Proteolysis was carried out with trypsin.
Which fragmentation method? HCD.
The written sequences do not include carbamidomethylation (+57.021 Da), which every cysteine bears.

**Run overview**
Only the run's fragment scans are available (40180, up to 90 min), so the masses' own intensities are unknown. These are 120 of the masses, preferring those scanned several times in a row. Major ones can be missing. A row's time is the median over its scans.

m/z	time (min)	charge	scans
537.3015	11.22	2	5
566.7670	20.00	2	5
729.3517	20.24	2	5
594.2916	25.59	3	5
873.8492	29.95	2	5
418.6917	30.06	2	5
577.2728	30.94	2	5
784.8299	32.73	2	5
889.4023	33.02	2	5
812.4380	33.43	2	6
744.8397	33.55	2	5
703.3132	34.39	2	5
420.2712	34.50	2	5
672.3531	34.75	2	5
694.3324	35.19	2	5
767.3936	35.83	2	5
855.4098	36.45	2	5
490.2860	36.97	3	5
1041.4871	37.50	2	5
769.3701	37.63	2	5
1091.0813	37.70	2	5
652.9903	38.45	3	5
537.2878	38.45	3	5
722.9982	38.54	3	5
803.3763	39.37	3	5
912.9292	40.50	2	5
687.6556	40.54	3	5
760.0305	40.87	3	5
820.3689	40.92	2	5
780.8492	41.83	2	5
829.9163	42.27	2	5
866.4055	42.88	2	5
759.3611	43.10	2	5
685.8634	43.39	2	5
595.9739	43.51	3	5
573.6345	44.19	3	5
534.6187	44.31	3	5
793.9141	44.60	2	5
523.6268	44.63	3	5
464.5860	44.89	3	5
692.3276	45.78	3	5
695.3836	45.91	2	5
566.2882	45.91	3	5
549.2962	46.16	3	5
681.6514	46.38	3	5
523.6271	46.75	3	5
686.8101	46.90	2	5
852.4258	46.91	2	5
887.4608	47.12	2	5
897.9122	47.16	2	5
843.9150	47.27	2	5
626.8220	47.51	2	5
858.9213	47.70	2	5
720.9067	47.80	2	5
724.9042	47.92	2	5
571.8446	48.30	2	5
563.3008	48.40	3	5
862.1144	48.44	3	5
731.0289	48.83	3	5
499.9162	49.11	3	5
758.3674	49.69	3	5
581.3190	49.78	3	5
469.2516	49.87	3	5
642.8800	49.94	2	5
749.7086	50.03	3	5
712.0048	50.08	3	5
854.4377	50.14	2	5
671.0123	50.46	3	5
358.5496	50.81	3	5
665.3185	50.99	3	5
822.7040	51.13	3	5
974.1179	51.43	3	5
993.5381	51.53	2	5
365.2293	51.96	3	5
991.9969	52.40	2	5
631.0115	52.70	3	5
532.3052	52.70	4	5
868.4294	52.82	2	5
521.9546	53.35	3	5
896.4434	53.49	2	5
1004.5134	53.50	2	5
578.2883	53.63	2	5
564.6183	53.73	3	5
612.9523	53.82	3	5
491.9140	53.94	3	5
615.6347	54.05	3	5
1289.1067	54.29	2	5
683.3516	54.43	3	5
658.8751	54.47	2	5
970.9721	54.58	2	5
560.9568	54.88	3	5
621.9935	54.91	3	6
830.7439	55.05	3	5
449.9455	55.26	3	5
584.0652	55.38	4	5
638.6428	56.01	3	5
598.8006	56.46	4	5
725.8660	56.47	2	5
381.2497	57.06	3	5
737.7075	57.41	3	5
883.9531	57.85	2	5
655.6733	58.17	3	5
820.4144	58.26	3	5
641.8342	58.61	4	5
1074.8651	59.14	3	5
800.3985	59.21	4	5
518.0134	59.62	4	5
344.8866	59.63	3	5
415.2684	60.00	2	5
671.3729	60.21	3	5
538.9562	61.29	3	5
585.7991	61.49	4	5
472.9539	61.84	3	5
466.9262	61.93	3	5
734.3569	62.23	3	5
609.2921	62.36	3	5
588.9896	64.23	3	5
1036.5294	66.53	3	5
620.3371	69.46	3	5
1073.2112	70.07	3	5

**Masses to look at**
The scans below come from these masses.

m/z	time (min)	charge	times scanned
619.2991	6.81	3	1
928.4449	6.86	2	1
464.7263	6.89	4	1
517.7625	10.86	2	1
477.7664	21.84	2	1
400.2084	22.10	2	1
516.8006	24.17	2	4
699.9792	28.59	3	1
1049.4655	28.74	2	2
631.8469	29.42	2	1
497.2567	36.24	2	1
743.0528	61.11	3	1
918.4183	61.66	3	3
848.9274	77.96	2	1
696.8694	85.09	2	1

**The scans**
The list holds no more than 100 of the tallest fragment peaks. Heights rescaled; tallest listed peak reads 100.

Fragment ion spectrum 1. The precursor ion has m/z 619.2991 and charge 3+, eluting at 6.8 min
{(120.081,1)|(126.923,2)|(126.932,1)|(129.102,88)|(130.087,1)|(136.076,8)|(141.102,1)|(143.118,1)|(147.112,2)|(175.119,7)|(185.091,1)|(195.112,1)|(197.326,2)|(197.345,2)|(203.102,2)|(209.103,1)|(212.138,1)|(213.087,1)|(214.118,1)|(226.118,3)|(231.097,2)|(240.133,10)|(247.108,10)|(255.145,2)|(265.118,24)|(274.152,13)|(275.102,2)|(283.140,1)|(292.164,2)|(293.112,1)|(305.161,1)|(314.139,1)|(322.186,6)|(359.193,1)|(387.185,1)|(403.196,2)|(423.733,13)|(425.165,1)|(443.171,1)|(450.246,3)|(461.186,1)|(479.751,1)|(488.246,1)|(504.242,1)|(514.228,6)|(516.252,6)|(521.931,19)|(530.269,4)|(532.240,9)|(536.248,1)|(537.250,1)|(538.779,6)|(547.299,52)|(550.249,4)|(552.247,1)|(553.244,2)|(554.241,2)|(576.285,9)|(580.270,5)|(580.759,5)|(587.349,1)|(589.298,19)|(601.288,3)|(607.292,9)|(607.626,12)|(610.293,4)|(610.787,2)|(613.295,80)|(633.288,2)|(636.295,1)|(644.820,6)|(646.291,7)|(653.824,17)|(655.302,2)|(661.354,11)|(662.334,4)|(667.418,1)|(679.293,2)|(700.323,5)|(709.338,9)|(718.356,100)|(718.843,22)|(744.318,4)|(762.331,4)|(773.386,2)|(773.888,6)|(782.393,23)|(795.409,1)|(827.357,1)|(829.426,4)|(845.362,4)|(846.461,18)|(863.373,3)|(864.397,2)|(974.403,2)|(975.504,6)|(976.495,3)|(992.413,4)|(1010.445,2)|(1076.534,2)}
Best match: EYKEETTEKGNPQFR
Posterior probability: 99%
Lower-ranked matches: none
Labelled peaks: 120.081 = imm(F); 136.076 = imm(Y); 175.119 = y1; 185.091 = internal TT-H2O; 203.102 = internal TT; 213.087 = internal ET-H2O; 226.118 = internal PQ; 231.097 = internal ET; 265.118 = a2; 274.152 = y4²⁺; 275.102 = b2-H2O; 292.164 = internal YK; 293.112 = b2; 305.161 = y2-NH3; 322.186 = y2; 359.193 = internal TEK; 387.185 = internal KEE; 403.196 = b3-H2O; 423.733 = y7²⁺; 450.246 = y3; 461.186 = internal EETT; 488.246 = y8²⁺; 521.931 = y13³⁺; 530.269 = y4-NH3; 532.240 = b4-H2O; 538.779 = y9²⁺; 547.299 = y4; 550.249 = b4; 576.285 = y14³⁺; 589.298 = y10²⁺; 613.295 = parent-H2O³⁺; 644.820 = y11-H2O²⁺; 646.291 = b11-H2O²⁺; 653.824 = y11²⁺; 655.302 = b11²⁺; 661.354 = y5; 679.293 = b5; 709.338 = y12-H2O²⁺; 718.356 = y6; 762.331 = b6-H2O; 773.386 = y13-H2O²⁺; 773.888 = y13-NH3²⁺; 782.393 = y13²⁺; 829.426 = y7-NH3; 846.461 = y7; 863.373 = b7-H2O; 975.504 = y8; 992.413 = b8-H2O; 1010.445 = b8; 1076.534 = y9

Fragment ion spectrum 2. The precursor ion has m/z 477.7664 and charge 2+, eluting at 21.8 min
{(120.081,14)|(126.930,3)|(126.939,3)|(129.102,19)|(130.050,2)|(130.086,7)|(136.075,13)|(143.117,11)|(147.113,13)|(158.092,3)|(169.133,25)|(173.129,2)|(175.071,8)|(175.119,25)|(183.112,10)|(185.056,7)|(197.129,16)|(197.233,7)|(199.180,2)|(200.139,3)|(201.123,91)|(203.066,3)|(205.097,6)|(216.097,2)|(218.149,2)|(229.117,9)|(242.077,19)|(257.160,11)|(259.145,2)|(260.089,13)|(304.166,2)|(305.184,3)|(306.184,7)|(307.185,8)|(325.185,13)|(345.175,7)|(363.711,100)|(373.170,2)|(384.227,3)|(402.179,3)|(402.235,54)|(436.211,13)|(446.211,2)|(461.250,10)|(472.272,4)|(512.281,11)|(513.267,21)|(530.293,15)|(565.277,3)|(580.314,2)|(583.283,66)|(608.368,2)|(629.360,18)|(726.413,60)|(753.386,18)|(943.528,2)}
Best match: DLPVQPGTK
Posterior probability: 98%
Lower-ranked matches: none
Labelled peaks: 129.102 = y1-H2O; 130.086 = y1-NH3; 147.113 = y1; 169.133 = internal PV-CO; 197.129 = internal PV; 201.123 = a2; 229.117 = b2; 305.184 = y3; 325.185 = internal PVQ; 363.711 = y7²⁺; 384.227 = y4-H2O; 402.235 = y4; 512.281 = y5-H2O; 513.267 = y5-NH3; 530.293 = y5; 629.360 = y6; 726.413 = y7
Apparently also in the isolation window: DSGIFSSSR, charge 2, m/z 478.23; its peaks: 175.119 = y1; 203.066 = b2; 260.089 = b3; 373.170 = b4; 436.211 = y4; 583.283 = y5; 753.386 = y7

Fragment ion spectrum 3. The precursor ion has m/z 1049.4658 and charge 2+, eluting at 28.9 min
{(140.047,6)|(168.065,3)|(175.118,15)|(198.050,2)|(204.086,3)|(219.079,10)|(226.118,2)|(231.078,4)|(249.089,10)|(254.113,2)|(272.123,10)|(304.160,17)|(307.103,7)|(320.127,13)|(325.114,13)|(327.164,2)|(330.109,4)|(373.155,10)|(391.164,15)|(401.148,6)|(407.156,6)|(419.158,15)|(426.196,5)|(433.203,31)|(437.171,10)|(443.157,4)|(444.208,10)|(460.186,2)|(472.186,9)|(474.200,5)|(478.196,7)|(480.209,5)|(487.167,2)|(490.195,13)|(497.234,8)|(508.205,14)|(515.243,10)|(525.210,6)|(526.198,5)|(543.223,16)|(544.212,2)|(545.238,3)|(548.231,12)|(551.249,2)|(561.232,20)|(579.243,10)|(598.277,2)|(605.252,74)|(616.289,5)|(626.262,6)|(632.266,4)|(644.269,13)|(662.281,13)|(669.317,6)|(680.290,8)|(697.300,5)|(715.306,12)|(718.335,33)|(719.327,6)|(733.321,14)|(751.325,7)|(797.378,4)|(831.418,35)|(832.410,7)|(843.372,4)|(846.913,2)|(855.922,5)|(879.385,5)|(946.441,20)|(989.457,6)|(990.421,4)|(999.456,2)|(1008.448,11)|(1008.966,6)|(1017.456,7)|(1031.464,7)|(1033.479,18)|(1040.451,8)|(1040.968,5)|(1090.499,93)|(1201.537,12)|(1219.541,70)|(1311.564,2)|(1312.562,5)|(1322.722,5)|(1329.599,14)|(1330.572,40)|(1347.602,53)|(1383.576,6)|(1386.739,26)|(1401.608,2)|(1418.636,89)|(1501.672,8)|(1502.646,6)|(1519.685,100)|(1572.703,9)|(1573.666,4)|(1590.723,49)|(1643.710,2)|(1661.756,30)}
Best match: TSTM[+15.9949]AATAQEGSDLLGDEER
Posterior probability: 99%
Lower-ranked matches: none
Labelled peaks: 175.118 = y1; 219.079 = internal M[+15.9949]A; 231.078 = internal TM[+15.9949]-H2O; 249.089 = internal TM[+15.9949]; 272.123 = b3-H2O; 304.160 = y2; 320.127 = internal TM[+15.9949]A; 391.164 = internal TM[+15.9949]AA; 407.156 = internal STM[+15.9949]A; 419.158 = b4-H2O; 433.203 = y3; 437.171 = b4; 444.208 = b5-CH4SO; 480.209 = a5; 490.195 = b5-H2O; 508.205 = b5; 515.243 = b6-CH4SO; 548.231 = y4; 551.249 = a6; 561.232 = b6-H2O; 579.243 = b6; 605.252 = y5; 616.289 = b7-CH4SO; 662.281 = b7-H2O; 680.290 = b7; 718.335 = y6; 733.321 = b8-H2O; 751.325 = b8; 831.418 = y7; 879.385 = b9; 946.441 = y8; 990.421 = b10-H2O; 1033.479 = y9; 1040.451 = parent-H2O²⁺; 1090.499 = y10; 1201.537 = y11-H2O; 1219.541 = y11; 1329.599 = y12-H2O; 1330.572 = y12-NH3; 1347.602 = y12; 1401.608 = y13-NH3; 1418.636 = y13; 1501.672 = y14-H2O; 1502.646 = y14-NH3; 1519.685 = y14; 1572.703 = y15-H2O; 1590.723 = y15; 1661.756 = y16

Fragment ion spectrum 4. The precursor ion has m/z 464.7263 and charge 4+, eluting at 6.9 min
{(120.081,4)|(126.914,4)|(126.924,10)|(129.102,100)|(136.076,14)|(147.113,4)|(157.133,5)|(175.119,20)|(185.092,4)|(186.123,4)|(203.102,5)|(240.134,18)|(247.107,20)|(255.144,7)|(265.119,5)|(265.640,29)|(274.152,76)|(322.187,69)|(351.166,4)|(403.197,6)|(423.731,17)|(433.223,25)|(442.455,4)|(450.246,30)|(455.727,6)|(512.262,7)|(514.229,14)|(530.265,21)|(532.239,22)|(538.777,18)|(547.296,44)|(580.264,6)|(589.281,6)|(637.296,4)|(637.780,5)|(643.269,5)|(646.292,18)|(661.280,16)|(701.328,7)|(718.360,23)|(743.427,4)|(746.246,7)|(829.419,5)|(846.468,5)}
Same neutral mass as scan 1, at another charge and at about the same time. Recurring here: that scan's y2, y3, y4, y4²⁺, y6, y7, y7²⁺ and y9²⁺.
Best match: EYKEETTEKGNPQFR
Posterior probability: 99%
Lower-ranked matches: none
Labelled peaks: 120.081 = imm(F); 136.076 = imm(Y); 175.119 = y1; 185.092 = internal TT-H2O; 186.123 = internal KG; 203.102 = internal TT; 265.119 = a2; 265.640 = y4-NH3²⁺; 274.152 = y4²⁺; 322.187 = y2; 351.166 = y6-NH3²⁺; 403.197 = b3-H2O; 423.731 = y7²⁺; 433.223 = y3-NH3; 450.246 = y3; 530.265 = y4-NH3; 532.239 = b4-H2O; 538.777 = y9²⁺; 547.296 = y4; 646.292 = b11-H2O²⁺; 661.280 = b5-H2O; 701.328 = y6-NH3; 718.360 = y6; 829.419 = y7-NH3; 846.468 = y7

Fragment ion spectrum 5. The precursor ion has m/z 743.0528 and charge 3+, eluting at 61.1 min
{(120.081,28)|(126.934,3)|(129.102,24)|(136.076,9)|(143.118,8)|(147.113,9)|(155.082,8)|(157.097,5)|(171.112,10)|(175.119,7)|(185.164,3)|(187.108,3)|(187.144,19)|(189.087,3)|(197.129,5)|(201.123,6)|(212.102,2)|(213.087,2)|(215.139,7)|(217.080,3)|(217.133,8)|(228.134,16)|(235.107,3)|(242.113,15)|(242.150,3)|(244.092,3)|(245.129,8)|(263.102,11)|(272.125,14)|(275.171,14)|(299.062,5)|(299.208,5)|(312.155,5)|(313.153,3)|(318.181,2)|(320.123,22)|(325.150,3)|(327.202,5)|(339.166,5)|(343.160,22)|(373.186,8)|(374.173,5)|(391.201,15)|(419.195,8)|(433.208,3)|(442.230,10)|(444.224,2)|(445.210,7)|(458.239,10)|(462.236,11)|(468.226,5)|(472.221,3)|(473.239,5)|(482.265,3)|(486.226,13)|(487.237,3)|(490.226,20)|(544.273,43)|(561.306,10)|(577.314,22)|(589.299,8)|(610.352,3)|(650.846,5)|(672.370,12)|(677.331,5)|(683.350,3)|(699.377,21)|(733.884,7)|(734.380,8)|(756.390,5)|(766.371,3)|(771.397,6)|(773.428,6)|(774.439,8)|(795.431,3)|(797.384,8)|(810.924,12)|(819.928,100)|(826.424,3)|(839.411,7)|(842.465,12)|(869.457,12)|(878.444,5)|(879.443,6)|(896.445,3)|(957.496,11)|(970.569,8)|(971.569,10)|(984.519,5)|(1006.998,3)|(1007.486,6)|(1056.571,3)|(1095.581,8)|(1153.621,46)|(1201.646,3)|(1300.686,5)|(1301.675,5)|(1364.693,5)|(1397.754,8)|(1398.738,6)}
Best match: FDGVAVPGSPFPVDVAKPGDAGK
Posterior probability: 99%
Lower-ranked matches: none
Labelled peaks: 120.081 = imm(F); 129.102 = y1-H2O; 143.118 = internal VA-CO; 147.113 = y1; 155.082 = internal PG; 157.097 = internal GV; 171.112 = internal VA; 187.108 = y2-NH3; 197.129 = internal VP; 217.133 = internal PF-CO; 228.134 = internal GVA; 235.107 = a2; 242.113 = internal PGS; 244.092 = internal GDA; 245.129 = internal PF; 263.102 = b2; 272.125 = internal DGV; 275.171 = y3; 299.208 = internal VAK; 312.155 = internal PVD; 320.123 = b3; 327.202 = internal GVAV; 339.166 = internal PGSP; 343.160 = internal DGVA; 419.195 = b4; 462.236 = a5; 472.221 = b5-H2O; 490.226 = b5; 544.273 = y6; 561.306 = a6; 577.314 = y12²⁺; 589.299 = b6; 610.352 = internal PVDVAK; 650.846 = y13²⁺; 672.370 = y7; 699.377 = y14²⁺; 733.884 = y15-H2O²⁺; 734.380 = y15-NH3²⁺; 771.397 = y16²⁺; 810.924 = y17-H2O²⁺; 819.928 = y17²⁺; 842.465 = y9; 869.457 = y18²⁺; 957.496 = y10; 1056.571 = y11; 1153.621 = y12; 1300.686 = y13; 1397.754 = y14

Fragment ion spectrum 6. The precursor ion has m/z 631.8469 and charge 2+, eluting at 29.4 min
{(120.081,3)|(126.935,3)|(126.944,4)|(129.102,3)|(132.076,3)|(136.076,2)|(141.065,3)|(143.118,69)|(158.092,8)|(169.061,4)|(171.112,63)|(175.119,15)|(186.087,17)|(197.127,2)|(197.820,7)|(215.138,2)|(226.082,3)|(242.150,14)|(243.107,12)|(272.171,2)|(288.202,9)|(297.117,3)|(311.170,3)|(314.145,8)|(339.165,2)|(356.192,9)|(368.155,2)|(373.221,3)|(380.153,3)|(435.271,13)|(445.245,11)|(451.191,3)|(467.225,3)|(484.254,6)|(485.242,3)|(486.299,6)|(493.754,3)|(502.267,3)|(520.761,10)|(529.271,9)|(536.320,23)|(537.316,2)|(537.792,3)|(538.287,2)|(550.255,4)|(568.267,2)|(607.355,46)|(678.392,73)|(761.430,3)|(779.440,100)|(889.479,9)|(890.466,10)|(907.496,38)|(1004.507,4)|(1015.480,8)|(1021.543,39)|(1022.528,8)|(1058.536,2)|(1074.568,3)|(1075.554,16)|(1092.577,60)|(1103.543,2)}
Best match: AVANQTAATFLR
Posterior probability: 99%
Lower-ranked matches: none
Labelled peaks: 120.081 = imm(F); 143.118 = a2; 158.092 = y1-NH3; 171.112 = b2; 175.119 = y1; 186.087 = internal AN; 242.150 = b3; 243.107 = internal NQ; 288.202 = y2; 314.145 = internal ANQ; 339.165 = b4-NH3; 356.192 = b4; 435.271 = y3; 445.245 = y8-H2O²⁺; 467.225 = b5-NH3; 484.254 = b5; 502.267 = y9-H2O²⁺; 536.320 = y4; 537.792 = y10-H2O²⁺; 568.267 = b6-NH3; 607.355 = y5; 678.392 = y6; 761.430 = y7-H2O; 779.440 = y7; 890.466 = y8-NH3; 907.496 = y8; 1004.507 = y9-NH3; 1021.543 = y9; 1074.568 = y10-H2O; 1075.554 = y10-NH3; 1092.577 = y10

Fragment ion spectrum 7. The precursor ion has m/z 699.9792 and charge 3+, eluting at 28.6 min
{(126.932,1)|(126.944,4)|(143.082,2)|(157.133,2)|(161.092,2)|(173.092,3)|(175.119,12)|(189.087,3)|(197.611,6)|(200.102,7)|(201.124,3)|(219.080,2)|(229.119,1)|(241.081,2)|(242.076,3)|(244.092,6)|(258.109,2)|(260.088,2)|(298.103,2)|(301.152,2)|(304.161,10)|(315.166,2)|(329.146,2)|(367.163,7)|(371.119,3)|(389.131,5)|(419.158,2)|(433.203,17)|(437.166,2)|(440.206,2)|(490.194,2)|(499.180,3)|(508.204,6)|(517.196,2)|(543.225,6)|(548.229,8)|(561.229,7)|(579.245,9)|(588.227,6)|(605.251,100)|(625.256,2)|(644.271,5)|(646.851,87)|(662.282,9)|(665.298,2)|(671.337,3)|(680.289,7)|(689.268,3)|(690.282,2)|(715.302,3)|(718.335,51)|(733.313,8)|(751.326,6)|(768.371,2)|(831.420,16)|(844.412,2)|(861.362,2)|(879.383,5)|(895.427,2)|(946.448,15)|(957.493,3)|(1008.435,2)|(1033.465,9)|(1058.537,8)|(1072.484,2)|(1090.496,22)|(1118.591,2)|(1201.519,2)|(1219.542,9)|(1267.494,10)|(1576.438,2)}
The same neutral mass as scan 3, at another charge and at about the same time. Recurring here: that scan's y4, y5, y6, y7, y8, y9, y10 and y11.
Best match: TSTM[+15.9949]AATAQEGSDLLGDEER
Posterior probability: 99%
Lower-ranked matches: none
Labelled peaks: 143.082 = internal AA; 161.092 = a2; 173.092 = internal AT; 175.119 = y1; 189.087 = b2; 200.102 = internal AQ; 201.124 = internal DL-CO; 219.080 = internal M[+15.9949]A; 229.119 = internal DL; 242.076 = internal GSD-H2O; 258.109 = internal QE; 260.088 = internal GSD; 301.152 = internal TAQ; 304.161 = y2; 315.166 = internal AATA; 329.146 = internal AQE; 389.131 = internal EGSD; 419.158 = b4-H2O; 433.203 = y3; 437.166 = b4; 490.194 = b5-H2O; 508.204 = b5; 548.229 = y4; 561.229 = b6-H2O; 579.245 = b6; 588.227 = y5-NH3; 605.251 = y5; 662.282 = b7-H2O; 665.298 = y12-H2O²⁺; 680.289 = b7; 718.335 = y6; 733.313 = b8-H2O; 751.326 = b8; 831.420 = y7; 861.362 = b9-H2O; 879.383 = b9; 946.448 = y8; 1008.435 = b10; 1033.465 = y9; 1072.484 = y10-H2O; 1090.496 = y10; 1201.519 = y11-H2O; 1219.542 = y11; 1267.494 = b13

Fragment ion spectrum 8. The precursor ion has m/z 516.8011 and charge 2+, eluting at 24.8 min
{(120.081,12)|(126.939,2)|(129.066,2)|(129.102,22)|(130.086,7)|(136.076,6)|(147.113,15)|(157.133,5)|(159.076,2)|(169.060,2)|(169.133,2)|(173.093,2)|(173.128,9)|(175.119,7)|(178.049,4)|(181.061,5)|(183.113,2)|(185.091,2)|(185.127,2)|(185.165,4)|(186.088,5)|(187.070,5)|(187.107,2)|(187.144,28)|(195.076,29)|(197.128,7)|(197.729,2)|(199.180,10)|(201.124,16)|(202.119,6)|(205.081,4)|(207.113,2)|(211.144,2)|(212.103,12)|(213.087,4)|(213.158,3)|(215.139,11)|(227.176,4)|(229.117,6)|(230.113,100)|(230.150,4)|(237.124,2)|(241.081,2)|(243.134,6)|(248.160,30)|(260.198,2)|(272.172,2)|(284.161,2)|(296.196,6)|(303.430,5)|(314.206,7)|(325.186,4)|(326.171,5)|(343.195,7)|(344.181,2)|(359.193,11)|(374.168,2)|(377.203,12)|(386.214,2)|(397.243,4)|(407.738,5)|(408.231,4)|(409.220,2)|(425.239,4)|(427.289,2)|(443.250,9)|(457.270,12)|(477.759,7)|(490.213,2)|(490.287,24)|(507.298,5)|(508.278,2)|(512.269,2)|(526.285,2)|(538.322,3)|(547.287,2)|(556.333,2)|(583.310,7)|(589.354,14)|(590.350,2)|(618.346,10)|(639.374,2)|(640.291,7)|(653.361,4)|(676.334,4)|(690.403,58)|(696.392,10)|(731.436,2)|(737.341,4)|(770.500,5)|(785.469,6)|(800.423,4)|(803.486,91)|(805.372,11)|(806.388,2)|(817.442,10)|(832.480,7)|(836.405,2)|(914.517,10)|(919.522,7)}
Best match: TQITVLETK
Posterior probability: 99%
Lower-ranked matches: none
Labelled peaks: 129.102 = y1-H2O; 130.086 = y1-NH3; 147.113 = y1; 173.128 = internal TV-CO; 183.113 = internal TV-H2O; 185.165 = internal VL-CO; 187.144 = internal IT-CO; 197.128 = internal IT-H2O; 201.124 = internal TV; 202.119 = a2; 212.103 = b2-H2O; 213.087 = b2-NH3; 213.158 = internal VL; 215.139 = internal IT; 230.113 = b2; 230.150 = y2-H2O; 243.134 = internal LE; 248.160 = y2; 296.196 = internal ITV-H2O; 314.206 = internal ITV; 325.186 = b3-H2O; 326.171 = b3-NH3; 343.195 = b3; 344.181 = internal LET; 359.193 = y3-H2O; 377.203 = y3; 427.289 = internal ITVL; 443.250 = internal TVLE; 457.270 = y8-H2O²⁺; 490.287 = y4; 526.285 = b5-NH3; 589.354 = y5; 639.374 = b6-NH3; 690.403 = y6; 785.469 = y7-H2O; 803.486 = y7; 914.517 = y8-NH3

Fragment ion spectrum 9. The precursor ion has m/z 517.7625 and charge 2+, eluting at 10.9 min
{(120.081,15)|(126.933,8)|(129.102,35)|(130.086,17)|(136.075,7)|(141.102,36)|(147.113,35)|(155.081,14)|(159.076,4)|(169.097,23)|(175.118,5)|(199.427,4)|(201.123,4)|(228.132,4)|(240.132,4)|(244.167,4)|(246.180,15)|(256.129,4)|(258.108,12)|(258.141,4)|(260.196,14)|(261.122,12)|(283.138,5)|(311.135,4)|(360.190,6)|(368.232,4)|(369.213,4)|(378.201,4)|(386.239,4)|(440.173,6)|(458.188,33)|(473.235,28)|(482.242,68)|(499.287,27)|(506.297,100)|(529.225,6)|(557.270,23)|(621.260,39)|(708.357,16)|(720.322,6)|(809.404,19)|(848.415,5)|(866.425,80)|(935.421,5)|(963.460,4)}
Best match: APGTSDPYVK
Posterior probability: 99%
Lower-ranked matches: none
Labelled peaks: 129.102 = y1-H2O; 130.086 = y1-NH3; 136.075 = imm(Y); 141.102 = a2; 147.113 = y1; 155.081 = internal PG; 159.076 = internal GT; 169.097 = b2; 246.180 = y2; 256.129 = internal PGT; 261.122 = internal PY; 360.190 = internal PYV; 458.188 = internal PGTSD; 473.235 = y9-H2O²⁺; 482.242 = y9²⁺; 506.297 = y4; 529.225 = b6; 708.357 = y6; 809.404 = y7; 848.415 = y8-H2O; 866.425 = y8

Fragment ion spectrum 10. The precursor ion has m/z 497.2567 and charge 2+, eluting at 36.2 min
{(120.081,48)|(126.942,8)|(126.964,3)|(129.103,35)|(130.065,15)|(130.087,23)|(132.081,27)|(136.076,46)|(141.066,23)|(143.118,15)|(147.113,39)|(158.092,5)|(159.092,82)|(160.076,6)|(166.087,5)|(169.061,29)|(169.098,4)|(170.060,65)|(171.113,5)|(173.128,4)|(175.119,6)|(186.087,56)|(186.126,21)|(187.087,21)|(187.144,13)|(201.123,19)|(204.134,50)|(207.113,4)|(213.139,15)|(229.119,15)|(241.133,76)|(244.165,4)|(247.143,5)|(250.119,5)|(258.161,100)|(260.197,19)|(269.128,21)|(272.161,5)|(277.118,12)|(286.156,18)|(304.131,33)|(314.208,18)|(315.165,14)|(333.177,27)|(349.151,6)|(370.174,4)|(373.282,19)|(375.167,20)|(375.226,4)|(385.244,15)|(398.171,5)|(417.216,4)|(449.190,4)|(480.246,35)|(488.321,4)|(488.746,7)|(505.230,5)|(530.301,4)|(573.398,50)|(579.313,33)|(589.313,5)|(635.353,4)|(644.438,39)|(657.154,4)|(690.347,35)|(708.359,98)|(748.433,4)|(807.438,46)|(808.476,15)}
Best match: WVEVFEGK
Posterior probability: 99%
Lower-ranked matches: none
Labelled peaks: 120.081 = imm(F); 129.103 = y1-H2O; 130.087 = y1-NH3; 147.113 = y1; 159.092 = imm(W); 201.123 = internal VE-CO; 204.134 = y2; 229.119 = internal VE; 247.143 = internal VF; 258.161 = a2; 277.118 = internal FE; 286.156 = b2; 315.165 = y3-H2O; 333.177 = y3; 480.246 = y4; 488.746 = parent-NH3²⁺; 505.230 = internal EVFE; 579.313 = y5; 690.347 = y6-H2O; 708.359 = y6
Apparently also in the isolation window: ANYASILIK, charge 2, m/z 496.79; its peaks: 186.087 = b2; 260.197 = y2; 349.151 = b3; 373.282 = y3; 573.398 = y5; 644.438 = y6

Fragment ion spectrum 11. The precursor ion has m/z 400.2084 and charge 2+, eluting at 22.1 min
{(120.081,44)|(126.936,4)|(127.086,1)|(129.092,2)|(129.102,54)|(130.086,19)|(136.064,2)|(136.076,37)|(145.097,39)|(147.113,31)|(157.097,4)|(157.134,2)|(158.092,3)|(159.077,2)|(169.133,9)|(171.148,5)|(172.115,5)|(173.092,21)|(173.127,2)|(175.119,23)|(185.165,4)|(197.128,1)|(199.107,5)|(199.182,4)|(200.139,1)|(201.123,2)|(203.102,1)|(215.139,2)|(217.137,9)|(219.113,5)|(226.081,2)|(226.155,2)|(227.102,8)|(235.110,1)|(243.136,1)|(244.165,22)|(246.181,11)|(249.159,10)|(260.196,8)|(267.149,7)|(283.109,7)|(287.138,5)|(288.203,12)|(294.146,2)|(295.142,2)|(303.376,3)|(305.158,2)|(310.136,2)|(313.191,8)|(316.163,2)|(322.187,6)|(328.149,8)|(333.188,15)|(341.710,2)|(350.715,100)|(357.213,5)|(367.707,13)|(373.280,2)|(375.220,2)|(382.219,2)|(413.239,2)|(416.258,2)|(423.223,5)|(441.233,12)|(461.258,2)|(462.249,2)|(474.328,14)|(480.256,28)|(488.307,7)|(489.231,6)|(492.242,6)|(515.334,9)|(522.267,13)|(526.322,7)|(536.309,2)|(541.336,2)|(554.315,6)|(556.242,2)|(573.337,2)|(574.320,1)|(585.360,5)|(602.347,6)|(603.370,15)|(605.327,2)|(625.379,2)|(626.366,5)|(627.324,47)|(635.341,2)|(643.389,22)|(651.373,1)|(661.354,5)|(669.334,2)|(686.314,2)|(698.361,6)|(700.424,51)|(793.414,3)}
Best match: TAFFTGR
Posterior probability: 80%
Lower-ranked matches: none of these (20%)
Labelled peaks: 120.081 = imm(F); 145.097 = a2; 158.092 = y1-NH3; 173.092 = b2; 175.119 = y1; 305.158 = y5-H2O²⁺; 316.163 = y3-NH3; 333.188 = y3; 462.249 = y4-H2O; 480.256 = y4; 627.324 = y5; 698.361 = y6

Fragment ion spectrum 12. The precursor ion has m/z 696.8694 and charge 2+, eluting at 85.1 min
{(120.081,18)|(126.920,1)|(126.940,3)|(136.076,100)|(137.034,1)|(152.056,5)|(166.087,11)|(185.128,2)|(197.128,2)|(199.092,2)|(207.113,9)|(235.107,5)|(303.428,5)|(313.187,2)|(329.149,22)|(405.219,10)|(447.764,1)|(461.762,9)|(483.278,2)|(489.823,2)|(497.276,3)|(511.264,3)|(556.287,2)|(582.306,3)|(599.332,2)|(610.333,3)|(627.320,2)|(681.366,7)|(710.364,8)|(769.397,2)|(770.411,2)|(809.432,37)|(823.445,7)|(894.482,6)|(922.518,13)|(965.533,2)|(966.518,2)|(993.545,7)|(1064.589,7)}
Best match: VPVAGWAQIAAYF
Posterior probability: 99%
Lower-ranked matches: none
Labelled peaks: 120.081 = imm(F); 136.076 = imm(Y); 166.087 = y1; 185.128 = internal IA; 197.128 = b2; 207.113 = internal AY-CO; 235.107 = internal AY; 313.187 = internal AQI; 329.149 = y2; 511.264 = internal PVAGW; 582.306 = internal PVAGWA; 610.333 = b6; 681.366 = b7; 809.432 = b8; 922.518 = b9; 993.545 = b10; 1064.589 = b11

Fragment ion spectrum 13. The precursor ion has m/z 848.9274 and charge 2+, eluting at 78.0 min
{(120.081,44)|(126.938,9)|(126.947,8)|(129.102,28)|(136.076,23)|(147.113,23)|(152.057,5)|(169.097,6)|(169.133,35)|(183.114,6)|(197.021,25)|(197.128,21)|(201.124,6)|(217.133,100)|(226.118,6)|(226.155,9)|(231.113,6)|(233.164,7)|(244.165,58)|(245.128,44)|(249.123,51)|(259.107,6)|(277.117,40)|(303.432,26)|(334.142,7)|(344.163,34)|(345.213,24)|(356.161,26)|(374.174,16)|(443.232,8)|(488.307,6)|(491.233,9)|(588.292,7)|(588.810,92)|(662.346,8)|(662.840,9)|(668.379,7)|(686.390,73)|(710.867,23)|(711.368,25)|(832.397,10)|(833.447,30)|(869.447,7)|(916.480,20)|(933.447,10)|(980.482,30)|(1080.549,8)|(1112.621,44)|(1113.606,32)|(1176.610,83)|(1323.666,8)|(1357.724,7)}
Best match: EFPFPVM[+15.9949]FPPFTPK
Posterior probability: 99%
Lower-ranked matches: none
Labelled peaks: 120.081 = imm(F); 129.102 = y1-H2O; 147.113 = y1; 169.133 = internal PV-CO; 197.128 = internal PV; 217.133 = internal FP-CO; 226.155 = y2-H2O; 244.165 = y2; 245.128 = internal FP; 249.123 = a2; 259.107 = b2-H2O; 277.117 = b2; 344.163 = internal PVM[+15.9949]; 345.213 = y3; 356.161 = b3-H2O; 374.174 = b3; 491.233 = internal FPVM[+15.9949]; 588.810 = y10²⁺; 662.346 = y11²⁺; 668.379 = y6-H2O; 686.390 = y6; 710.867 = y12²⁺; 711.368 = y12²⁺ isotope; 833.447 = y7; 980.482 = y8; 1176.610 = y10; 1323.666 = y11

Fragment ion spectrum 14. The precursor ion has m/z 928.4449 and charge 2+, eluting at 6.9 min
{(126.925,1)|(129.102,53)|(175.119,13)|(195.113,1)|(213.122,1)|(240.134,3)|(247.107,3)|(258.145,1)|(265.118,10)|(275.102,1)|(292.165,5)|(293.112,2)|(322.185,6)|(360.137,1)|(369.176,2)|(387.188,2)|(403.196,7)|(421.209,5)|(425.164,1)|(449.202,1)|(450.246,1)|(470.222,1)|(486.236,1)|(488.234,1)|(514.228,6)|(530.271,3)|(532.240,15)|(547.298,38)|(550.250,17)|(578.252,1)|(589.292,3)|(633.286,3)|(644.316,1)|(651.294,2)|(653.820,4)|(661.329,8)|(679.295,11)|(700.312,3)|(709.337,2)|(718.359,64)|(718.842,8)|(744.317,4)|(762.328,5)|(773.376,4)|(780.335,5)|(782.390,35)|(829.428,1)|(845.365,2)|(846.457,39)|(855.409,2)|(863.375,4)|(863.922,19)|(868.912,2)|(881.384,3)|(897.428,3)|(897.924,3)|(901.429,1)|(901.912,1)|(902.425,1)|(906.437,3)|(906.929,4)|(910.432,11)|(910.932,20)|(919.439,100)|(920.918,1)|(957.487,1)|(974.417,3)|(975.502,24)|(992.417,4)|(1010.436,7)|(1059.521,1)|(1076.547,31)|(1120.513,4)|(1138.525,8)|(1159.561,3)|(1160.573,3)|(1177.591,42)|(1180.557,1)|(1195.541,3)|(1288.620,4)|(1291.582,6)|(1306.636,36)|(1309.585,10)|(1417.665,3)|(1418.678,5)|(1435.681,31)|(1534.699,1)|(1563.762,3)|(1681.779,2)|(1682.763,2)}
The same neutral mass as scan 1, at another charge and at about the same time. Shared peaks include scan 1's y4, y6, y7, y8, y9, y10²⁺, y11²⁺ and y13²⁺.
Best match: EYKEETTEKGNPQFR
Posterior probability: 99%
Lower-ranked matches: none
Labelled peaks: 175.119 = y1; 240.134 = internal KE-H2O; 258.145 = internal KE; 265.118 = a2; 275.102 = b2-H2O; 292.165 = internal YK; 293.112 = b2; 322.185 = y2; 360.137 = internal EET; 369.176 = internal KEE-H2O; 387.188 = internal KEE; 403.196 = b3-H2O; 421.209 = b3; 450.246 = y3; 488.234 = internal KEET; 530.271 = y4-NH3; 532.240 = b4-H2O; 547.298 = y4; 550.250 = b4; 589.292 = y10²⁺; 644.316 = y5-NH3; 651.294 = a5; 653.820 = y11²⁺; 679.295 = b5; 709.337 = y12-H2O²⁺; 718.359 = y6; 762.328 = b6-H2O; 773.376 = y13-H2O²⁺; 780.335 = b6; 782.390 = y13²⁺; 829.428 = y7-NH3; 846.457 = y7; 855.409 = y14-NH3²⁺; 863.375 = b7-H2O; 863.922 = y14²⁺; 881.384 = b7; 919.439 = parent-H2O²⁺; 957.487 = y8-H2O; 975.502 = y8; 992.417 = b8-H2O; 1010.436 = b8; 1059.521 = y9-NH3; 1076.547 = y9; 1120.513 = b9-H2O; 1138.525 = b9; 1160.573 = y10-NH3; 1177.591 = y10; 1195.541 = b10; 1288.620 = y11-H2O; 1291.582 = b11-H2O; 1306.636 = y11; 1309.585 = b11; 1417.665 = y12-H2O; 1418.678 = y12-H2O isotope; 1435.681 = y12; 1534.699 = b13; 1563.762 = y13; 1681.779 = b14

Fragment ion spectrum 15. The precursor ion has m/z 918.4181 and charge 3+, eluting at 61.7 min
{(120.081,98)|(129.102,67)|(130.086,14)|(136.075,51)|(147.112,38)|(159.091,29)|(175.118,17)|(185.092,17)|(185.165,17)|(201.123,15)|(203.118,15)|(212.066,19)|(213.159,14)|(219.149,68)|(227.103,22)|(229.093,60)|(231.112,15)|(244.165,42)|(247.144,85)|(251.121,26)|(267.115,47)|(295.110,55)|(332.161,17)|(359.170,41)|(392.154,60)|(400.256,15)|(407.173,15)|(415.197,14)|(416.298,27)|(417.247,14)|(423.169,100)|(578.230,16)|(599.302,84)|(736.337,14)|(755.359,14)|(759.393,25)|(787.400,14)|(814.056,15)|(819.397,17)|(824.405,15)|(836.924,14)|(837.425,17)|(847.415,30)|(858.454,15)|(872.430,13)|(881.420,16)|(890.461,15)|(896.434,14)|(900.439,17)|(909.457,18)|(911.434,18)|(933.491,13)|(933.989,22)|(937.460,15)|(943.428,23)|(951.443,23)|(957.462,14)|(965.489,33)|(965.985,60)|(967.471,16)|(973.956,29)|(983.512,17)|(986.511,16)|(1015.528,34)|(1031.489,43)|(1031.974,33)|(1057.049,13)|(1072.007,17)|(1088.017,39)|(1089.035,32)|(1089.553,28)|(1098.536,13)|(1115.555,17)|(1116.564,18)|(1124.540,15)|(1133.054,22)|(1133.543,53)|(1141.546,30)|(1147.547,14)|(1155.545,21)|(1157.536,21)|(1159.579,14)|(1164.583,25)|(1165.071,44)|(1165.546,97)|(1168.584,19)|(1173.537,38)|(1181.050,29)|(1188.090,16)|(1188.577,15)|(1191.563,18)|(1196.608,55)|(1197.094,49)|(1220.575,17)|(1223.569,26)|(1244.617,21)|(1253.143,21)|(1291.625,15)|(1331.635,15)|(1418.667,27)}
Best match: NNYWLDWNDLSSEEQVEETRPK picked at isotope +1
Posterior probability: 98%
Lower-ranked matches: none
Labelled peaks: 129.102 = y1-H2O; 130.086 = y1-NH3; 136.075 = imm(Y); 147.112 = y1; 159.091 = imm(W); 212.066 = b2-NH3; 229.093 = b2; 244.165 = y2; 392.154 = b3; 415.197 = internal WLD; 578.230 = b4; 759.393 = y6; 858.454 = y7; 973.956 = y16²⁺; 986.511 = y8; 1031.489 = y17²⁺; 1088.017 = y18²⁺; 1098.536 = y9-NH3; 1115.555 = y9; 1116.564 = y9 isotope; 1181.050 = y19²⁺; 1244.617 = y10; 1331.635 = y11; 1418.667 = y12

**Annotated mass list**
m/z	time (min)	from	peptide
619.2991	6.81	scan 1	EYKEETTEKGNPQFR
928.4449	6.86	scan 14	EYKEETTEKGNPQFR
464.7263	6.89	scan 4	EYKEETTEKGNPQFR
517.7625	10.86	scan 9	APGTSDPYVK
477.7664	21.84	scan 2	DLPVQPGTK
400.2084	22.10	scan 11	TAFFTGR (uncertain)
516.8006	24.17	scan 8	TQITVLETK
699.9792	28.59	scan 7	TSTM[+15.9949]AATAQEGSDLLGDEER
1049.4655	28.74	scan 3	TSTM[+15.9949]AATAQEGSDLLGDEER
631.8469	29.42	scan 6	AVANQTAATFLR
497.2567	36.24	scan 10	WVEVFEGK
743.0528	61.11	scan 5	FDGVAVPGSPFPVDVAKPGDAGK
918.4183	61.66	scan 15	NNYWLDWNDLSSEEQVEETRPK picked at isotope +1
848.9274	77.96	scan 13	EFPFPVM[+15.9949]FPPFTPK
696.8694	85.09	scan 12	VPVAGWAQIAAYF